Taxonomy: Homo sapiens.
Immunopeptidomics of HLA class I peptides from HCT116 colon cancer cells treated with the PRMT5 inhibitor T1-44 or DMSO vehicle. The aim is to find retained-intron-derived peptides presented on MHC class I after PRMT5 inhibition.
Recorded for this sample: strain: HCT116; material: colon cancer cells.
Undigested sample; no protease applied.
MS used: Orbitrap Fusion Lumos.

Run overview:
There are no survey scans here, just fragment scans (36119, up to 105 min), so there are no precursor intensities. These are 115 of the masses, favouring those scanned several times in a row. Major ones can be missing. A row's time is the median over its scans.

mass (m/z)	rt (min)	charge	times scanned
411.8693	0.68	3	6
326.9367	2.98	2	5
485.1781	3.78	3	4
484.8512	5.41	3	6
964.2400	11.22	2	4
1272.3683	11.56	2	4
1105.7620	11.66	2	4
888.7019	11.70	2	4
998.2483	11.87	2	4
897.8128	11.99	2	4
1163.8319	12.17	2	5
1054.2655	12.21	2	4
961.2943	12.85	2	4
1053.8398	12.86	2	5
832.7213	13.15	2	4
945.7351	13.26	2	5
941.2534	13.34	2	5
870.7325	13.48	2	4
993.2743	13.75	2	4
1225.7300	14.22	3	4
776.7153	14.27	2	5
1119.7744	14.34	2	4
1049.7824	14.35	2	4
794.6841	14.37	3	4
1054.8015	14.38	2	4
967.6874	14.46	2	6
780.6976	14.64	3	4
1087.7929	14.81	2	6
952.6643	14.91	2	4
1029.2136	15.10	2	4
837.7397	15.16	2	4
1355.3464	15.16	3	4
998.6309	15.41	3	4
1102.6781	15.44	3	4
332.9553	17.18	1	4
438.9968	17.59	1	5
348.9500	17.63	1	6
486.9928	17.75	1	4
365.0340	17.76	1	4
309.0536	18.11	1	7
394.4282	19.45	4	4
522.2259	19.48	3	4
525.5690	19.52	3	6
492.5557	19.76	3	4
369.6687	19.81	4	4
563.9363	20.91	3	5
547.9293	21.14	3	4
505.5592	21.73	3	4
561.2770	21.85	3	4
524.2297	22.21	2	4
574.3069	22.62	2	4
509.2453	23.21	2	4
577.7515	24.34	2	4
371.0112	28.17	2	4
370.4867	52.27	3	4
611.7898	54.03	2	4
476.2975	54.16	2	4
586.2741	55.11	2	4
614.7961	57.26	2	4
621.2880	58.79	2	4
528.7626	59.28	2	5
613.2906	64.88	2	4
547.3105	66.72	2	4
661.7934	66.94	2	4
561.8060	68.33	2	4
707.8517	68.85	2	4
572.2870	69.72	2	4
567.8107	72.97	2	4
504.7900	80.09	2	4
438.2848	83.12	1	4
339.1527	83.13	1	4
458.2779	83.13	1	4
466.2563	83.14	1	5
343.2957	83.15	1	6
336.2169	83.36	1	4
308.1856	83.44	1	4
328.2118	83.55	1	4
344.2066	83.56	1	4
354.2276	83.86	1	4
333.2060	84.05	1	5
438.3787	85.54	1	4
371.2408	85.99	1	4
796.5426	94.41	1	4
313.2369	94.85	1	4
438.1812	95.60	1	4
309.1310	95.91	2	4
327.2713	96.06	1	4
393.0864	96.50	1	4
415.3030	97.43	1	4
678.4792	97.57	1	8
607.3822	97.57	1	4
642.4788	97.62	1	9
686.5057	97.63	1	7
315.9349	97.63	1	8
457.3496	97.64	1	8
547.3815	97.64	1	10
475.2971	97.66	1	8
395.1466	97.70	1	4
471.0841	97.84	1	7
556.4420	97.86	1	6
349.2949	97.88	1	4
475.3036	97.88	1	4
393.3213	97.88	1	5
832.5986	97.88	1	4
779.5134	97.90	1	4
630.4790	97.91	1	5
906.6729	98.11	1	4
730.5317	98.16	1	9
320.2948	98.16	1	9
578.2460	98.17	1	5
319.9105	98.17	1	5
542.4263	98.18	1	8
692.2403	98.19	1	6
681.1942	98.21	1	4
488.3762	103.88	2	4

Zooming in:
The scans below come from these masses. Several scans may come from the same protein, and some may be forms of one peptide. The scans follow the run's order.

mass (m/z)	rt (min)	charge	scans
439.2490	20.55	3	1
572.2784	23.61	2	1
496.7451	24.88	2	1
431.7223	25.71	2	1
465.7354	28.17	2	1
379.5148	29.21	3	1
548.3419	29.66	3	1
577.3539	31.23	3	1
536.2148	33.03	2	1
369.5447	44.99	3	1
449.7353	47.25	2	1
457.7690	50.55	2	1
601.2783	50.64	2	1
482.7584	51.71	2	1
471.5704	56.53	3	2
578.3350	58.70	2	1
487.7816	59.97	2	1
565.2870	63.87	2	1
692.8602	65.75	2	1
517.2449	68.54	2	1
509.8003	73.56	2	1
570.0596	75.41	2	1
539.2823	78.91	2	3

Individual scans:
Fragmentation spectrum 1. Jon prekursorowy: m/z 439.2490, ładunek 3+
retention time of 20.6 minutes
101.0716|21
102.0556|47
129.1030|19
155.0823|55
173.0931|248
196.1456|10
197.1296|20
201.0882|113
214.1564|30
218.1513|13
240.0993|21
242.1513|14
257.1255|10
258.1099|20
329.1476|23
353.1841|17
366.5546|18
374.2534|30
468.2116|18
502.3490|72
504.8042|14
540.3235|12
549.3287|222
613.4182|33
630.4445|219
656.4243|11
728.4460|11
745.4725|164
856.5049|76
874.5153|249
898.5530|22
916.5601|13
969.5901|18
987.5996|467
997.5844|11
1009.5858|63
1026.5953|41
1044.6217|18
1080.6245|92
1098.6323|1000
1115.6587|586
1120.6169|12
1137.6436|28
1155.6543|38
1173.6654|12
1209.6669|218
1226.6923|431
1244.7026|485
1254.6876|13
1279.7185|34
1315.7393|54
Candidate sequences:
1. AEQLEDKKRKA (very strong)
Peaks accounted for: 101.0716 -> imm. Q, 102.0556 -> imm. E, 173.0931 -> a2, 201.0882 -> b2, 214.1564 -> int. QL-CO, 218.1513 -> y2, 240.0993 -> int. EQ-H2O, 242.1513 -> int. QL, 258.1099 -> int. EQ, 329.1476 -> b3, 374.2534 -> y3, 502.3490 -> y4, 549.3287 -> y9-H2O²⁺, 613.4182 -> y5-NH3, 630.4445 -> y5, 728.4460 -> y6-NH3, 745.4725 -> y6, 856.5049 -> y7-H2O, 874.5153 -> y7, 969.5901 -> y8-H2O, 987.5996 -> y8, 1098.6323 -> y9-NH3, 1115.6587 -> y9, 1209.6669 -> b10-NH3, 1226.6923 -> b10, 1244.7026 -> y10, 1315.7393 -> prec

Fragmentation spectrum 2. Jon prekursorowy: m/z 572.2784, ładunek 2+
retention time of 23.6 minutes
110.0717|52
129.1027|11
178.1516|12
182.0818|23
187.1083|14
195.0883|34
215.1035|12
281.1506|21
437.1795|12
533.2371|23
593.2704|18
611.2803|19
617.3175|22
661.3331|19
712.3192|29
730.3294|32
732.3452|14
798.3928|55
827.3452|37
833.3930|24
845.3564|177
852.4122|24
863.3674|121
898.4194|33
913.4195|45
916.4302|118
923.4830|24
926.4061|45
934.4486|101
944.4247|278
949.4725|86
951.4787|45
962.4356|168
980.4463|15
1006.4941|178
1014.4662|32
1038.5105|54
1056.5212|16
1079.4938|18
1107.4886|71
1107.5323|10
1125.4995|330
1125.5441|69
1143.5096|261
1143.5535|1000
Candidate sequences:
1. HGGSGGRGVSVSS (strong)
Peaks accounted for: 110.0717 -> imm. H, 195.0883 -> b2, 852.4122 -> b10, 923.4830 -> a11, 934.4486 -> b11-NH3, 949.4725 -> y11, 951.4787 -> b11, 1006.4941 -> y12, 1038.5105 -> b12, 1143.5535 -> prec
Likely interfering peptide: ETDHKHDVY/2 at m/z 572.26, with 182.0818 -> y1, 281.1506 -> y2, 533.2371 -> y4, 611.2803 -> b5, 661.3331 -> y5, 798.3928 -> y6, 863.3674 -> b7, 913.4195 -> y7, 962.4356 -> b8, 1014.4662 -> y8

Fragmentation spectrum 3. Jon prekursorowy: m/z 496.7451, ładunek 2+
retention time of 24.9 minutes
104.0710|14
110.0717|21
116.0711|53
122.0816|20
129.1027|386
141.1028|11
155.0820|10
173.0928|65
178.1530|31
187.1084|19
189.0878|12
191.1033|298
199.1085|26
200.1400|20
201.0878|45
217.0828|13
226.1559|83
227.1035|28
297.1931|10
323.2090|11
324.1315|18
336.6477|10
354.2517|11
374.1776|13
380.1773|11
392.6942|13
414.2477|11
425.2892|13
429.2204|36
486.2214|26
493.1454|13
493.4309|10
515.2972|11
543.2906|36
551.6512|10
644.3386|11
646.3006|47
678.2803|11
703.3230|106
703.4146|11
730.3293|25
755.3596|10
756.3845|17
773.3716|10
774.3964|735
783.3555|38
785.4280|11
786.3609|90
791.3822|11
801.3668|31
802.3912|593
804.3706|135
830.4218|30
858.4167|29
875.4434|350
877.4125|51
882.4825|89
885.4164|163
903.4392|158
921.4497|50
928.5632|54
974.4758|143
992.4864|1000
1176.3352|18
Candidate sequences:
1. REKECGVTA (very strong)
Peaks accounted for: 173.0928 -> y2-H2O, 191.1033 -> y2, 392.6942 -> b7-H2O²⁺, 414.2477 -> b3, 515.2972 -> a4, 543.2906 -> b4, 646.3006 -> b5, 703.3230 -> b6, 774.3964 -> a7, 802.3912 -> b7, 875.4434 -> a8, 903.4392 -> b8, 992.4864 -> prec

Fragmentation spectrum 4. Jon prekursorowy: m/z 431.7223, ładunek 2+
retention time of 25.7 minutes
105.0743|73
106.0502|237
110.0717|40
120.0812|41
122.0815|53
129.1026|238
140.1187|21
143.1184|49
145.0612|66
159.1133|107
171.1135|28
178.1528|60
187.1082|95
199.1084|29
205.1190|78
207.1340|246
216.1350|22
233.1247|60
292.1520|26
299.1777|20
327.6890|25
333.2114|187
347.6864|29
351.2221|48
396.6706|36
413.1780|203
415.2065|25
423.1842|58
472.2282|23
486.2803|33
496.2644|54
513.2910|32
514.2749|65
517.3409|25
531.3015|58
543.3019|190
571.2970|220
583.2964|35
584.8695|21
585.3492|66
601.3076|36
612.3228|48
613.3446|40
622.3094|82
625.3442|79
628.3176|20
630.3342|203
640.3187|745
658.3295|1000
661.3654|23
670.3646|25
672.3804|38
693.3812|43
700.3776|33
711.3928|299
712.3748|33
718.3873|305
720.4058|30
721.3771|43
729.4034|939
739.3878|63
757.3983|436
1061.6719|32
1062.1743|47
Candidate sequences:
1. GSGGRGVSVS (very strong)
Peaks accounted for: 106.0502 -> y1, 145.0612 -> b2, 187.1082 -> y2-H2O, 205.1190 -> y2, 292.1520 -> y3, 415.2065 -> b5, 472.2282 -> b6, 543.3019 -> a7, 571.2970 -> b7, 630.3342 -> a8, 640.3187 -> b8-H2O, 658.3295 -> b8, 661.3654 -> y7, 700.3776 -> y8-H2O, 718.3873 -> y8, 729.4034 -> a9, 739.3878 -> b9-H2O, 757.3983 -> b9

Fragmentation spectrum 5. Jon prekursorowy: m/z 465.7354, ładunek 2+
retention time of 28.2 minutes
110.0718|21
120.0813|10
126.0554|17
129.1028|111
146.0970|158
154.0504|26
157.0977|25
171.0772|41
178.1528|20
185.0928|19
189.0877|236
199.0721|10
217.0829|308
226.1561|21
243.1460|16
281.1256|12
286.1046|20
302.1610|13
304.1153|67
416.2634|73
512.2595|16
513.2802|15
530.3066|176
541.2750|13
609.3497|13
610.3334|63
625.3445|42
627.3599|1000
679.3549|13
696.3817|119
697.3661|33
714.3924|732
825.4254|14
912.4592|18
Candidate sequences:
1. SESPNGRIA (very strong)
Peaks accounted for: 157.0977 -> int. SP-CO, 185.0928 -> int. SP, 189.0877 -> a2, 199.0721 -> b2-H2O, 217.0829 -> b2, 286.1046 -> b3-H2O, 304.1153 -> b3, 416.2634 -> y4, 513.2802 -> y5-NH3, 530.3066 -> y5, 610.3334 -> y6-NH3, 627.3599 -> y6, 696.3817 -> y7-H2O, 697.3661 -> y7-NH3, 714.3924 -> y7, 825.4254 -> y8-H2O

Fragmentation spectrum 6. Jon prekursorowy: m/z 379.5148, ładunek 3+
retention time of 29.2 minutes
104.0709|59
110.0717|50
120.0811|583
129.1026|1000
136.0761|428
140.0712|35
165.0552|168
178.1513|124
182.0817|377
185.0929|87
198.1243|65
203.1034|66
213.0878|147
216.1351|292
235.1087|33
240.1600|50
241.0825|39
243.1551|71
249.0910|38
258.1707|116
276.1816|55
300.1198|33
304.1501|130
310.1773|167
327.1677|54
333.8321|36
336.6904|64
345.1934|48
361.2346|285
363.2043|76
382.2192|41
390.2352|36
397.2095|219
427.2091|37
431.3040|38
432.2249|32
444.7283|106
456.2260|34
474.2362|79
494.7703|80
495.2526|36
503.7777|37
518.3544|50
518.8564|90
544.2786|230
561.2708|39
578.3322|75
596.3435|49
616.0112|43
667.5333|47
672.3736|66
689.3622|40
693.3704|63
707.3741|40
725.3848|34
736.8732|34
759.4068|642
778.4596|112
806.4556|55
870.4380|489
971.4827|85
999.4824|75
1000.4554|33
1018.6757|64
Candidate sequences:
1. M[+15.9949]TESKFSKY (very strong)
Peaks accounted for: 120.0811 -> imm. F, 136.0761 -> imm. Y, 182.0817 -> y1, 185.0929 -> b2-CH4SO, 198.1243 -> int. SK-H2O, 216.1351 -> int. SK, 235.1087 -> int. FS, 249.0910 -> b2, 310.1773 -> y2, 336.6904 -> y5²⁺, 345.1934 -> int. SKF-H2O, 363.2043 -> int. SKF, 397.2095 -> y3, 444.7283 -> y7²⁺, 495.2526 -> y8²⁺, 544.2786 -> y4, 672.3736 -> y5, 759.4068 -> y6, 870.4380 -> y7-H2O, 971.4827 -> y8-H2O

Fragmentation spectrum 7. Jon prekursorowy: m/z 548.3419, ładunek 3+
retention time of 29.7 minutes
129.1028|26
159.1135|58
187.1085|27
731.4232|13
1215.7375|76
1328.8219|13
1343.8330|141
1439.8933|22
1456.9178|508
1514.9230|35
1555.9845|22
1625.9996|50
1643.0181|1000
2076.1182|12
Candidate sequences:
1. SVLKSRKLAYRPPK (strong)
Peaks accounted for: 129.1028 -> y1-H2O, 159.1135 -> a2, 187.1085 -> b2, 731.4232 -> y6, 1215.7375 -> y10, 1343.8330 -> y11, 1439.8933 -> y12-NH3, 1456.9178 -> y12, 1555.9845 -> y13, 1643.0181 -> prec

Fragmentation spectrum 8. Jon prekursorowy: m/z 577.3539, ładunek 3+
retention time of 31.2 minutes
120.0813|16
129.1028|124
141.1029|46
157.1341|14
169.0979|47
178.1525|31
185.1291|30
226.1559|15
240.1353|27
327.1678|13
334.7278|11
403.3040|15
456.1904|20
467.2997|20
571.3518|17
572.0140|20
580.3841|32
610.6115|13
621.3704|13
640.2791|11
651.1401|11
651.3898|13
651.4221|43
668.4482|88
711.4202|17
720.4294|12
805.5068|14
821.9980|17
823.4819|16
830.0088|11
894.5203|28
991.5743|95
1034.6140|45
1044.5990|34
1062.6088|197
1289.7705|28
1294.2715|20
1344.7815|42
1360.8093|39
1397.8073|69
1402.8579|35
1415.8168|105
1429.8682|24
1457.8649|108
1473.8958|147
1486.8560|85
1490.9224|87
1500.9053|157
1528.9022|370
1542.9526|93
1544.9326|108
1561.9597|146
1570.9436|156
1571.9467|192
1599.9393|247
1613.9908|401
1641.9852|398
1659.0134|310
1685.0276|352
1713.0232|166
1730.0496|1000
Candidate sequences:
1. APASGKAKLTHPGKAILA-[-0.9840] (very strong)
Peaks accounted for: 141.1029 -> a2, 169.0979 -> b2, 240.1353 -> b3, 327.1678 -> b4, 334.7278 -> y7²⁺, 467.2997 -> int. PGKAI, 571.3518 -> prec-H2O³⁺, 580.3841 -> int. PGKAIL, 651.4221 -> y7-NH3, 668.4482 -> y7, 711.4202 -> b8, 805.5068 -> y8, 830.0088 -> y17²⁺, 1034.6140 -> a11, 1044.5990 -> b11-H2O, 1062.6088 -> b11, 1344.7815 -> b14, 1397.8073 -> b15-H2O, 1415.8168 -> b15, 1473.8958 -> y15-NH3, 1490.9224 -> y15, 1500.9053 -> a16, 1528.9022 -> b16, 1544.9326 -> y16-NH3, 1561.9597 -> y16, 1613.9908 -> a17, 1641.9852 -> b17, 1659.0134 -> y17, 1730.0496 -> prec

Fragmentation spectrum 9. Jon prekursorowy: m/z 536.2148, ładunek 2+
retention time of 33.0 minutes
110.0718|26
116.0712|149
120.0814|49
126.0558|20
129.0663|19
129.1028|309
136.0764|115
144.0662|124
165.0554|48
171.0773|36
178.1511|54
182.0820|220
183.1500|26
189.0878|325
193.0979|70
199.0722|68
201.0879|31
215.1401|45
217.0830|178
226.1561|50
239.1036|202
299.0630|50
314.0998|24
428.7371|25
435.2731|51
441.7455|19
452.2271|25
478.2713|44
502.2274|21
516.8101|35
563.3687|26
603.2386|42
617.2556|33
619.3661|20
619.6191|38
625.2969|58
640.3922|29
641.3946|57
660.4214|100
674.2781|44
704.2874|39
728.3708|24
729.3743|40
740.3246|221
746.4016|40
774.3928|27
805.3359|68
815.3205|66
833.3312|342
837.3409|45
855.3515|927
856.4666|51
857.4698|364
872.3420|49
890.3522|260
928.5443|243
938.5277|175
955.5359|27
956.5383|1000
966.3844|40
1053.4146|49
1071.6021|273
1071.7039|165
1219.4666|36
Candidate sequences:
1. DTDDRTEGY (very strong)
Peaks accounted for: 136.0764 -> imm. Y, 182.0820 -> y1, 189.0878 -> a2, 199.0722 -> b2-H2O, 217.0830 -> b2, 239.1036 -> y2, 314.0998 -> b3-H2O, 502.2274 -> int. DRTE, 603.2386 -> b5, 625.2969 -> y5, 704.2874 -> b6, 740.3246 -> y6, 805.3359 -> a7, 815.3205 -> b7-H2O, 833.3312 -> b7, 837.3409 -> y7-H2O, 855.3515 -> y7, 872.3420 -> b8-H2O, 890.3522 -> b8

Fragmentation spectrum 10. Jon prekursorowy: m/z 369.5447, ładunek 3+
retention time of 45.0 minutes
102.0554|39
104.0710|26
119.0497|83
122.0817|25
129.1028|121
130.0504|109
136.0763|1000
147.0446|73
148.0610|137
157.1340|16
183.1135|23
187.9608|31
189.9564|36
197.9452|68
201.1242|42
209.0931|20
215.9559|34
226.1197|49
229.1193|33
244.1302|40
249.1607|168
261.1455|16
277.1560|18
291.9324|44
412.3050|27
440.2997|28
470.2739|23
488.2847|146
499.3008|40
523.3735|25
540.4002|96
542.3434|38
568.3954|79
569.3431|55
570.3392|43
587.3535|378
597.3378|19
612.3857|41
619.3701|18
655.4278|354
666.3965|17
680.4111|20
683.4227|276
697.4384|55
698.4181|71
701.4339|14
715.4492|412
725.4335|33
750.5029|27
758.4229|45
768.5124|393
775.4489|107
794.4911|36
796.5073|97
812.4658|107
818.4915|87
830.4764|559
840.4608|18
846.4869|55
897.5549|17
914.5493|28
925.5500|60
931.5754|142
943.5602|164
Candidate sequences:
1. YLDKVRALE (very strong)
Peaks accounted for: 102.0554 -> imm. E, 130.0504 -> y1-H2O, 136.0763 -> imm. Y, 148.0610 -> y1, 201.1242 -> int. LD-CO, 229.1193 -> int. LD, 244.1302 -> int. DK, 249.1607 -> a2, 261.1455 -> y2, 277.1560 -> b2, 440.2997 -> int. VRAL, 470.2739 -> y4-H2O, 488.2847 -> y4, 499.3008 -> int. DKVR, 569.3431 -> y5-H2O, 587.3535 -> y5, 697.4384 -> y6-H2O, 698.4181 -> y6-NH3, 715.4492 -> y6, 758.4229 -> b6-NH3, 775.4489 -> b6, 812.4658 -> y7-H2O, 818.4915 -> a7, 830.4764 -> y7, 846.4869 -> b7, 925.5500 -> y8-H2O, 943.5602 -> y8

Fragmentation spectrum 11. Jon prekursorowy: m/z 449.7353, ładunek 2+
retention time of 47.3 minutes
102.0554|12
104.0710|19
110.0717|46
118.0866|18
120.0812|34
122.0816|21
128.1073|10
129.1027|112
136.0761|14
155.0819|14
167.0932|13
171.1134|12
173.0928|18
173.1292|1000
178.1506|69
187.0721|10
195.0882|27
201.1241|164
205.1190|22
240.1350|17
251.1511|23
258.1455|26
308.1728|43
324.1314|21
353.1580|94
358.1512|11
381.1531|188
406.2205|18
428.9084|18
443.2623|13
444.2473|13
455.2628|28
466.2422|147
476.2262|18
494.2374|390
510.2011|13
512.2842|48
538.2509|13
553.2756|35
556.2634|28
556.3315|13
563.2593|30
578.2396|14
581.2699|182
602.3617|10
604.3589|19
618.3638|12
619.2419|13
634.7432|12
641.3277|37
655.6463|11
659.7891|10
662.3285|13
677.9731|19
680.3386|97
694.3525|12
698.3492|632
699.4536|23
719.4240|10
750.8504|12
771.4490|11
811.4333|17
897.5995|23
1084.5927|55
Candidate sequences:
1. SLGEGHLSV (very strong)
Peaks accounted for: 102.0554 -> imm. E, 110.0717 -> imm. H, 118.0866 -> y1, 167.0932 -> int. GH-CO, 171.1134 -> int. LG, 173.1292 -> a2, 187.0721 -> int. GE, 195.0882 -> int. GH, 201.1241 -> b2, 205.1190 -> y2, 240.1350 -> b3-H2O, 251.1511 -> int. HL, 258.1455 -> b3, 308.1728 -> int. GHL, 324.1314 -> int. EGH, 381.1531 -> int. GEGH, 406.2205 -> y8²⁺, 455.2628 -> y4, 512.2842 -> y5, 553.2756 -> a6, 563.2593 -> b6-H2O, 581.2699 -> b6, 641.3277 -> y6, 680.3386 -> y7-H2O, 694.3525 -> b7, 698.3492 -> y7, 811.4333 -> y8

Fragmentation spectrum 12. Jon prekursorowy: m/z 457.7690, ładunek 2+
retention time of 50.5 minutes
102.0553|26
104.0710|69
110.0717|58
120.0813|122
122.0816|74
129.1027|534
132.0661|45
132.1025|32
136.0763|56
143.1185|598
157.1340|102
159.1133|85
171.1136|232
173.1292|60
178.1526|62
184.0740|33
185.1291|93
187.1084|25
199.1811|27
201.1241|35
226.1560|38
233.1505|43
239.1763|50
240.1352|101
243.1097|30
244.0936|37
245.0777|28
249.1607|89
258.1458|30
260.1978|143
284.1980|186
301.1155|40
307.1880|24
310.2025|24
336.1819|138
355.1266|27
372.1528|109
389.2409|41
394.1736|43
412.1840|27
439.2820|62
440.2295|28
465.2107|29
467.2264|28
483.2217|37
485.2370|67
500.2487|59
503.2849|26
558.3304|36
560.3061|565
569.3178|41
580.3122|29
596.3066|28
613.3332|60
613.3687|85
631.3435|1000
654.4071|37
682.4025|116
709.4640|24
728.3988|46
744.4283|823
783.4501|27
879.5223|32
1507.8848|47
Candidate sequences:
1. GLLAGNEKL (very strong)
Peaks accounted for: 102.0553 -> imm. E, 132.1025 -> y1, 143.1185 -> a2, 157.1340 -> int. LA-CO, 171.1136 -> b2, 185.1291 -> int. LA, 240.1352 -> int. EK-H2O, 243.1097 -> int. AGN, 244.0936 -> int. NE, 258.1458 -> int. EK, 260.1978 -> y2, 284.1980 -> b3, 301.1155 -> int. GNE, 372.1528 -> int. AGNE, 389.2409 -> y3, 503.2849 -> y4, 560.3061 -> y5, 613.3332 -> y6-H2O, 631.3435 -> y6, 744.4283 -> y7

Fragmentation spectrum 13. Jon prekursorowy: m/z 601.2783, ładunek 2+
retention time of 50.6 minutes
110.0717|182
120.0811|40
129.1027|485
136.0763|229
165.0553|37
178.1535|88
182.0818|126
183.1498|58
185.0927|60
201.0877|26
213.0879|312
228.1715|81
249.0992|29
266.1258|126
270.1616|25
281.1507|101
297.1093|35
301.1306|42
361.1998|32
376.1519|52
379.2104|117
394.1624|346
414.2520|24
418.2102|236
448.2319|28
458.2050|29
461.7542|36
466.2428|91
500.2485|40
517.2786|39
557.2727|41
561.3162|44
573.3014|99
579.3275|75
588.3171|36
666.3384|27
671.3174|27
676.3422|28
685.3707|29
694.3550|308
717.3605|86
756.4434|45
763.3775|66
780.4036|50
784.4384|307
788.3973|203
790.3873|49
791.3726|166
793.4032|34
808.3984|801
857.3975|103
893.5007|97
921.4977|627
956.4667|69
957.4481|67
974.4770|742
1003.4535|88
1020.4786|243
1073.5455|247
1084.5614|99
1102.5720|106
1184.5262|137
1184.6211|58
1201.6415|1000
Candidate sequences:
1. HQISLDNPDY (very strong)
Peaks accounted for: 110.0717 -> imm. H, 136.0763 -> imm. Y, 182.0818 -> y1, 249.0992 -> b2-NH3, 266.1258 -> b2, 297.1093 -> y2, 361.1998 -> b3-H2O, 376.1519 -> y3-H2O, 379.2104 -> b3, 394.1624 -> y3, 448.2319 -> b4-H2O, 466.2428 -> b4, 561.3162 -> b5-H2O, 579.3275 -> b5, 676.3422 -> b6-H2O, 694.3550 -> b6, 780.4036 -> a7, 790.3873 -> b7-H2O, 791.3726 -> b7-NH3, 808.3984 -> b7, 1003.4535 -> b9-NH3, 1020.4786 -> b9
Likely interfering peptide: KVWAEAVHYV/2 at m/z 601.32, with 228.1715 -> b2, 281.1507 -> y2, 414.2520 -> b3, 418.2102 -> y3, 517.2786 -> y4, 588.3171 -> y5, 685.3707 -> b6, 717.3605 -> y6, 784.4384 -> b7, 788.3973 -> y7, 921.4977 -> b8, 974.4770 -> y8, 1073.5455 -> y9, 1084.5614 -> b9

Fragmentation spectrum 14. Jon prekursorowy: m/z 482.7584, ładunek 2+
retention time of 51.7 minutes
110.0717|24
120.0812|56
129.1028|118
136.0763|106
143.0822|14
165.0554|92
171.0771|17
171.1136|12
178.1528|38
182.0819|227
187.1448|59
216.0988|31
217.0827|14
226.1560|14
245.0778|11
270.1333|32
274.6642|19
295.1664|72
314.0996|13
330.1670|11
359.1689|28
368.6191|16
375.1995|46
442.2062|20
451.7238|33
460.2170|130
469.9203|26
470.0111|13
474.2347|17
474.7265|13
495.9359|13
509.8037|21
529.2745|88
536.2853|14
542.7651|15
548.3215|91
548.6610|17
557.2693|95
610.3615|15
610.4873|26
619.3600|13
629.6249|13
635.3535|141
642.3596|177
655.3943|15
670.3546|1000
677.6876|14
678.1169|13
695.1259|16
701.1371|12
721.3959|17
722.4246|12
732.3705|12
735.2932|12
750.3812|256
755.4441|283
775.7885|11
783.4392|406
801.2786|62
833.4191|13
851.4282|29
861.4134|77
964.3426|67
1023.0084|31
Candidate sequences:
1. RSDTPLIY (strong)
2. LTSDPRLY (very weak)
Peaks accounted for, assuming the first: 136.0763 -> imm. Y, 182.0819 -> y1, 217.0827 -> int. DT, 270.1333 -> b5-H2O²⁺, 295.1664 -> y2, 359.1689 -> b3, 442.2062 -> b4-H2O, 460.2170 -> b4, 529.2745 -> a5, 557.2693 -> b5, 642.3596 -> a6, 670.3546 -> b6, 755.4441 -> a7, 783.4392 -> b7

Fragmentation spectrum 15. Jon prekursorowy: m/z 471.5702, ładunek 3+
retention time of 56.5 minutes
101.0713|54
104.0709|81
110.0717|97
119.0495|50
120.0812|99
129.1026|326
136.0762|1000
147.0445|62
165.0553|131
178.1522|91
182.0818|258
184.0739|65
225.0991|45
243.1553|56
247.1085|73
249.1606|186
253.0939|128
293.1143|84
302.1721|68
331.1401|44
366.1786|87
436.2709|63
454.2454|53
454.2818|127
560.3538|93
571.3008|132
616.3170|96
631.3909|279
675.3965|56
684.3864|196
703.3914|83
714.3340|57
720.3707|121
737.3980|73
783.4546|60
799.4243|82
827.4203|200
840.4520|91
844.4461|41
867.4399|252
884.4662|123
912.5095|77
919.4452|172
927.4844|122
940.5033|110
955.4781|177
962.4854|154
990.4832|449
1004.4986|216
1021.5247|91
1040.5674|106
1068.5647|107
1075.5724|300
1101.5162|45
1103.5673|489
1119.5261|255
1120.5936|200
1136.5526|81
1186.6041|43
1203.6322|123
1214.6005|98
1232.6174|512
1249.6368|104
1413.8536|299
Candidate sequences:
1. YLDHFSRALQY (very strong)
Peaks accounted for: 101.0713 -> imm. Q, 110.0717 -> imm. H, 120.0812 -> imm. F, 136.0762 -> imm. Y, 182.0818 -> y1, 225.0991 -> int. DH-CO, 249.1606 -> a2, 253.0939 -> int. DH, 293.1143 -> y2-NH3, 366.1786 -> int. LDH, 616.3170 -> b10²⁺, 720.3707 -> y6-NH3, 737.3980 -> y6, 867.4399 -> y7-NH3, 884.4662 -> y7, 919.4452 -> b7, 962.4854 -> a8, 990.4832 -> b8, 1004.4986 -> y8-NH3, 1021.5247 -> y8, 1075.5724 -> a9, 1103.5673 -> b9, 1119.5261 -> y9-NH3, 1136.5526 -> y9, 1214.6005 -> b10-NH3, 1232.6174 -> y10-NH3, 1249.6368 -> y10

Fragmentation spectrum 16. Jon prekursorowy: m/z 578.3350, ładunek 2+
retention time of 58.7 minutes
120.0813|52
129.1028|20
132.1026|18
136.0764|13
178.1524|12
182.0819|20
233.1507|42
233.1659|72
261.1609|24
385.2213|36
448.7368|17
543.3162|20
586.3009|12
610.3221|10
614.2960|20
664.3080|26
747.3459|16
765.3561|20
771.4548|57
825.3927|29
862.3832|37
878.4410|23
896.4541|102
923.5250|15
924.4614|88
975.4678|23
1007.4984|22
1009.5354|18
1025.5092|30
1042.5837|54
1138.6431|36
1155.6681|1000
Candidate sequences:
1. RLDWPVRTL (strong)
Peaks accounted for: 132.1026 -> y1, 233.1507 -> y2, 385.2213 -> b3, 771.4548 -> y6, 923.5250 -> b7, 1155.6681 -> prec
Likely interfering peptide: FLSEHPNVTL/2 at m/z 578.80, with 261.1609 -> b2, 543.3162 -> y5, 614.2960 -> b5, 825.3927 -> b7, 896.4541 -> y8, 924.4614 -> b8, 1009.5354 -> y9, 1025.5092 -> b9

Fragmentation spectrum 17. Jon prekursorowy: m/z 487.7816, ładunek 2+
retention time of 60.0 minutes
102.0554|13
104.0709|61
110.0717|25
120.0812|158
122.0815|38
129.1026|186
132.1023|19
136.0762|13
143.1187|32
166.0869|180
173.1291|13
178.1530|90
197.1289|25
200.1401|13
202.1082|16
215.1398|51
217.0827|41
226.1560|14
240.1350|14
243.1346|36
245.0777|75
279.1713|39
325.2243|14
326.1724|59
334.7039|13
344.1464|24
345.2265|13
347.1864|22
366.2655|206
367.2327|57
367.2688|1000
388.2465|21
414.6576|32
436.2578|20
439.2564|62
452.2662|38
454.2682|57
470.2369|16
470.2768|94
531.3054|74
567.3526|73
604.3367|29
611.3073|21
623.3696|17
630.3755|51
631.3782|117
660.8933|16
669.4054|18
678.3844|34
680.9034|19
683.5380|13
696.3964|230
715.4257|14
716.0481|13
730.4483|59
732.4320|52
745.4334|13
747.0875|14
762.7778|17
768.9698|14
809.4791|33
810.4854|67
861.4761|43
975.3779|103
Candidate sequences:
1. IEKPVEIF (very strong)
Peaks accounted for: 102.0554 -> imm. E, 120.0812 -> imm. F, 166.0869 -> y1, 215.1398 -> a2, 243.1346 -> b2, 279.1713 -> y2, 325.2243 -> int. KPV, 326.1724 -> int. PVE, 439.2564 -> int. PVEI, 454.2682 -> int. EKPV, 567.3526 -> b5, 604.3367 -> y5, 678.3844 -> b6-H2O, 696.3964 -> b6, 732.4320 -> y6, 809.4791 -> b7, 861.4761 -> y7

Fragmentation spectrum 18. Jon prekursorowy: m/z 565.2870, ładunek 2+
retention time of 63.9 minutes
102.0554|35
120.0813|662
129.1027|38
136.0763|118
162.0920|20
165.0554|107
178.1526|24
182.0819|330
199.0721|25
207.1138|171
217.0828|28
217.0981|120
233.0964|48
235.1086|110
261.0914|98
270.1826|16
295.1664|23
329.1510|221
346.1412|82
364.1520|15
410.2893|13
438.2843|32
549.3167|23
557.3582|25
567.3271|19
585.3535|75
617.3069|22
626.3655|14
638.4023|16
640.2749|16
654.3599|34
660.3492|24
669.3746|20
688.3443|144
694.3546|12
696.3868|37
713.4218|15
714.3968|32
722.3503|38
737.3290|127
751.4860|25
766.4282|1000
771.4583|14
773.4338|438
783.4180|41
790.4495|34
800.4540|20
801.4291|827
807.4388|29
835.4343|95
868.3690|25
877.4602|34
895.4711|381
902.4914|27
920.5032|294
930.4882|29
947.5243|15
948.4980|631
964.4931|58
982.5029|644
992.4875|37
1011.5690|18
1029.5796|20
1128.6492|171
Candidate sequences:
1. FSEPRAIFY (very strong)
Peaks accounted for: 102.0554 -> imm. E, 120.0813 -> imm. F, 136.0763 -> imm. Y, 182.0819 -> y1, 199.0721 -> int. SE-H2O, 207.1138 -> a2, 217.0828 -> int. SE, 217.0981 -> b2-H2O, 235.1086 -> b2, 329.1510 -> y2, 346.1412 -> b3-H2O, 364.1520 -> b3, 438.2843 -> int. PRAI, 585.3535 -> int. PRAIF, 617.3069 -> b5, 660.3492 -> a6, 669.3746 -> y5, 688.3443 -> b6, 766.4282 -> y6, 773.4338 -> a7, 783.4180 -> b7-H2O, 801.4291 -> b7, 877.4602 -> y7-H2O, 895.4711 -> y7, 920.5032 -> a8, 930.4882 -> b8-H2O, 948.4980 -> b8, 964.4931 -> y8-H2O, 982.5029 -> y8

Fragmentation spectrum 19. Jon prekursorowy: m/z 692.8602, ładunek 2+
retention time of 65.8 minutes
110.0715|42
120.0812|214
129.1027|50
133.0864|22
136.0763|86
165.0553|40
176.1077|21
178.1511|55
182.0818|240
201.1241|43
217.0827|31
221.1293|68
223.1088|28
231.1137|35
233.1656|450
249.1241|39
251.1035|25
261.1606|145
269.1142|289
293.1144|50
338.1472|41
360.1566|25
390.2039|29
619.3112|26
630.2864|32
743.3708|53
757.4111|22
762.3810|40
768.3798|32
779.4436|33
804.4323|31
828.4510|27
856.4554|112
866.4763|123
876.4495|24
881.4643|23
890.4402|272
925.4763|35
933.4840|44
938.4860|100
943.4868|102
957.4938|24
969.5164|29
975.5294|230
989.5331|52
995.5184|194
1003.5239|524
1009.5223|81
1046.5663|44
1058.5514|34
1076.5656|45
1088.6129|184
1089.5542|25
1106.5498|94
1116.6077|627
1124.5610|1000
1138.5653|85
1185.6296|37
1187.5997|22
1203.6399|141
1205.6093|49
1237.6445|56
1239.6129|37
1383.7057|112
Candidate sequences:
1. FIEESRQLLSY (very strong)
Peaks accounted for: 120.0812 -> imm. F, 136.0763 -> imm. Y, 182.0818 -> y1, 201.1241 -> int. LS, 217.0827 -> int. ES, 233.1656 -> a2, 251.1035 -> y2-H2O, 261.1606 -> b2, 269.1142 -> y2, 390.2039 -> b3, 762.3810 -> b6, 779.4436 -> y6, 866.4763 -> y7, 890.4402 -> b7, 975.5294 -> a8, 995.5184 -> y8, 1003.5239 -> b8, 1088.6129 -> a9, 1106.5498 -> y9-H2O, 1116.6077 -> b9, 1124.5610 -> y9, 1185.6296 -> b10-H2O, 1203.6399 -> b10, 1237.6445 -> y10
Likely interfering peptide: FTEAGLKELSEY/2 at m/z 693.84, with 249.1241 -> b2, 619.3112 -> b6, 768.3798 -> y6, 876.4495 -> b8, 881.4643 -> y7, 938.4860 -> y8, 989.5331 -> b9, 1009.5223 -> y9, 1076.5656 -> b10, 1138.5653 -> y10, 1205.6093 -> b11, 1239.6129 -> y11

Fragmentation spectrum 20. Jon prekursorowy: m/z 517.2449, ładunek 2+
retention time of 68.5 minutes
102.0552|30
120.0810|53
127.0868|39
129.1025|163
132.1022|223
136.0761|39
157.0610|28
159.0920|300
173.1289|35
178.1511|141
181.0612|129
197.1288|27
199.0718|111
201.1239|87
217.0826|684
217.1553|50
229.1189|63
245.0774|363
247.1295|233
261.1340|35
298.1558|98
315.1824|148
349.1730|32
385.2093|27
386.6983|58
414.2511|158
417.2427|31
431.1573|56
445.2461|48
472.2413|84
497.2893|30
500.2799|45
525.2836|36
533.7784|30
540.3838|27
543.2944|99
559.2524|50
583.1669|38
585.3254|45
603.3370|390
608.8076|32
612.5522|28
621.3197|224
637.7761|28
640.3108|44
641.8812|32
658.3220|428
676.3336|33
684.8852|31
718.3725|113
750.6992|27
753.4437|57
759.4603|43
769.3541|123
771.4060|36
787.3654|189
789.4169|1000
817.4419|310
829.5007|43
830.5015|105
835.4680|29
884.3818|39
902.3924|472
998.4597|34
Candidate sequences:
1. DEWKVEDL (very strong)
Peaks accounted for: 102.0552 -> imm. E, 132.1022 -> y1, 159.0920 -> imm. W, 217.0826 -> a2, 229.1189 -> y2-H2O, 245.0774 -> b2, 247.1295 -> y2, 315.1824 -> int. WK, 386.6983 -> y6-NH3²⁺, 414.2511 -> int. WKV, 431.1573 -> b3, 472.2413 -> int. KVED, 543.2944 -> int. EWKV, 559.2524 -> b4, 585.3254 -> y5-H2O, 603.3370 -> y5, 640.3108 -> b5-H2O, 658.3220 -> b5, 769.3541 -> b6-H2O, 771.4060 -> y6-H2O, 787.3654 -> b6, 789.4169 -> y6, 884.3818 -> b7-H2O, 902.3924 -> b7

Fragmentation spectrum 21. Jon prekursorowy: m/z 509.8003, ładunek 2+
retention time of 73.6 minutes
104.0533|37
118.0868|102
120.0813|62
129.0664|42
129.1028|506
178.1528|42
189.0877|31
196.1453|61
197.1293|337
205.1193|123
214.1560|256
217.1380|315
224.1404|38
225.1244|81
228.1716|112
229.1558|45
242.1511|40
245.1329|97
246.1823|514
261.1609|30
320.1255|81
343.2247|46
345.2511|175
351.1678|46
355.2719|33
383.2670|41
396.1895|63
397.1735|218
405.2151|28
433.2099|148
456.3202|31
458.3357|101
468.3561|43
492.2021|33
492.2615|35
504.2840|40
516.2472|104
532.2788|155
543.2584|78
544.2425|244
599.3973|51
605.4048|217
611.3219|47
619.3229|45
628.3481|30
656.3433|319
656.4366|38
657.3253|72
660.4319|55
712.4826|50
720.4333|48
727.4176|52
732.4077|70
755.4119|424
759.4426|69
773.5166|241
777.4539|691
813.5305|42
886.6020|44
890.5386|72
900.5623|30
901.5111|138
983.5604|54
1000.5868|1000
Candidate sequences:
1. QIGDFLVKV (very strong)
Peaks accounted for: 118.0868 -> y1, 120.0813 -> imm. F, 214.1560 -> a2, 224.1404 -> b2-H2O, 225.1244 -> b2-NH3, 228.1716 -> y2-H2O, 229.1558 -> y2-NH3, 242.1511 -> b2, 246.1823 -> y2, 261.1609 -> int. FL, 320.1255 -> int. GDF, 345.2511 -> y3, 396.1895 -> b4-H2O, 397.1735 -> b4-NH3, 433.2099 -> int. IGDF, 458.3357 -> y4, 543.2584 -> b5-H2O, 544.2425 -> b5-NH3, 605.4048 -> y5, 656.3433 -> b6-H2O, 657.3253 -> b6-NH3, 720.4333 -> y6, 755.4119 -> b7-H2O, 759.4426 -> y7-H2O, 777.4539 -> y7, 890.5386 -> y8, 901.5111 -> b8
Likely interfering peptide: MIIKLITSV/2 at m/z 509.32, with 205.1193 -> y2, 245.1329 -> b2, 599.3973 -> b5, 660.4319 -> y6, 712.4826 -> b6, 773.5166 -> y7, 813.5305 -> b7, 886.6020 -> y8, 900.5623 -> b8

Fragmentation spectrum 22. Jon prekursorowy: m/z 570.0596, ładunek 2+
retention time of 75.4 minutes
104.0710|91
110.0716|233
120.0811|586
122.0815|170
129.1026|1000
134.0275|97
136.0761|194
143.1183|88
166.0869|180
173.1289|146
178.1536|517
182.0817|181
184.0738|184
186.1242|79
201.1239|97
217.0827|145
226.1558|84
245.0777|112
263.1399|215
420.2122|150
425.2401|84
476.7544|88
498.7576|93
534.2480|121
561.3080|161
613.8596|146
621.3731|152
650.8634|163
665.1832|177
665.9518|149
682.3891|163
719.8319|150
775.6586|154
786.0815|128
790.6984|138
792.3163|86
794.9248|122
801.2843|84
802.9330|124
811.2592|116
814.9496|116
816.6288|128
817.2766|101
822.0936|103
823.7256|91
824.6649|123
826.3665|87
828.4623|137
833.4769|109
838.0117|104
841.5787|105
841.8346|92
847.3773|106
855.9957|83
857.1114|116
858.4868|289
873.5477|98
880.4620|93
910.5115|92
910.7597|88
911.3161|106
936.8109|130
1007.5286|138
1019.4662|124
Candidate sequences: unknown

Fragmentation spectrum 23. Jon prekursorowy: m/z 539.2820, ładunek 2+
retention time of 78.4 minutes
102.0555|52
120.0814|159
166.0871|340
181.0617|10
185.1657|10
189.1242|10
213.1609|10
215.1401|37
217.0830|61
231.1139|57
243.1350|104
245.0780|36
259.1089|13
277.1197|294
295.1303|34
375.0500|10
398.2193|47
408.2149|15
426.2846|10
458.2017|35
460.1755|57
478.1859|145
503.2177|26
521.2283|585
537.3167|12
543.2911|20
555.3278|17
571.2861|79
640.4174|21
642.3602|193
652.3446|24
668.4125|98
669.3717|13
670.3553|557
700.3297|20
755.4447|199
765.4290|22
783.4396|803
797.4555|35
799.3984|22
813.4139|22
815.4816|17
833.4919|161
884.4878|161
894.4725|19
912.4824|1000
Candidate sequences:
1. EDGRLVIEF (moderate)
2. DEGRLVLEF (very weak)
Peaks accounted for, assuming the first: 102.0555 -> a1, 120.0814 -> imm. F, 166.0871 -> y1, 185.1657 -> int. LV-CO, 213.1609 -> int. LV, 215.1401 -> int. IE-CO, 217.0830 -> a2, 243.1350 -> int. IE, 245.0780 -> b2, 277.1197 -> y2-H2O, 295.1303 -> y2, 408.2149 -> y3, 426.2846 -> int. GRLV, 458.2017 -> b4, 543.2911 -> a5, 571.2861 -> b5, 642.3602 -> a6, 652.3446 -> b6-H2O, 670.3553 -> b6, 755.4447 -> a7, 765.4290 -> b7-H2O, 783.4396 -> b7, 815.4816 -> y7-H2O, 833.4919 -> y7, 884.4878 -> a8, 894.4725 -> b8-H2O, 912.4824 -> b8

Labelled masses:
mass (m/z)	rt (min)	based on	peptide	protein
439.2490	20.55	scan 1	AEQLEDKKRKA	PGM3
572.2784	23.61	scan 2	HGGSGGRGVSVSS	KRT19 (or a close relative)
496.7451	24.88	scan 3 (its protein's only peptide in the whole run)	REKECGVTA	NUMB (or a close relative) (rests on one peptide)
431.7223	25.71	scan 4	GSGGRGVSVS	KRT19 (or a close relative)
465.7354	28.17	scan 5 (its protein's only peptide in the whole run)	SESPNGRIA	LDAH (rests on one peptide)
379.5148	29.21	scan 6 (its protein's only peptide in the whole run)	M[+15.9949]TESKFSKY	U2SURP (rests on one peptide)
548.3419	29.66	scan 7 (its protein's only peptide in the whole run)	SVLKSRKLAYRPPK	CYC1 (rests on one peptide)
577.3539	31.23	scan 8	APASGKAKLTHPGKAILA-[-0.9840]	SLC25A1
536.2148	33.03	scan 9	DTDDRTEGY	SLC39A6
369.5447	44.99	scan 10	YLDKVRALE	KRT19 (or a close relative)
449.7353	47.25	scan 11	SLGEGHLSV	AHNAK
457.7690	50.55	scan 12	GLLAGNEKL	KRT19 (or a close relative)
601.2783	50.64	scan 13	HQISLDNPDY	EGFR
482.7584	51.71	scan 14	RSDTPLIY	IARS1
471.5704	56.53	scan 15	YLDHFSRALQY	HSDL1
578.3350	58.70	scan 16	RLDWPVRTL	THOC3
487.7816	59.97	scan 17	IEKPVEIF	METTL14
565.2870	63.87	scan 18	FSEPRAIFY	PKN1
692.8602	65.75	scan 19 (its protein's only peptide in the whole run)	FIEESRQLLSY	SAMD4B (rests on one peptide)
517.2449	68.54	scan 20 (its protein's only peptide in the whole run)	DEWKVEDL	FBXO44 (rests on one peptide)
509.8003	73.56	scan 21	QIGDFLVKV	HARS1
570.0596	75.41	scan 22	no label	-
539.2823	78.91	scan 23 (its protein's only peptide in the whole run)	EDGRLVIEF (uncertain)	FRAS1, if the peptide is right (rests on one peptide)

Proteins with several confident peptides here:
- Scans 2, 4, 10 and 12: 4 peptides of Keratin, type I cytoskeletal 19 (KRT19, P08727). These scans cover residues 37-49, 74-82 and 94-102 of its 400 residues. 1 of the peptides could also come from a close relative.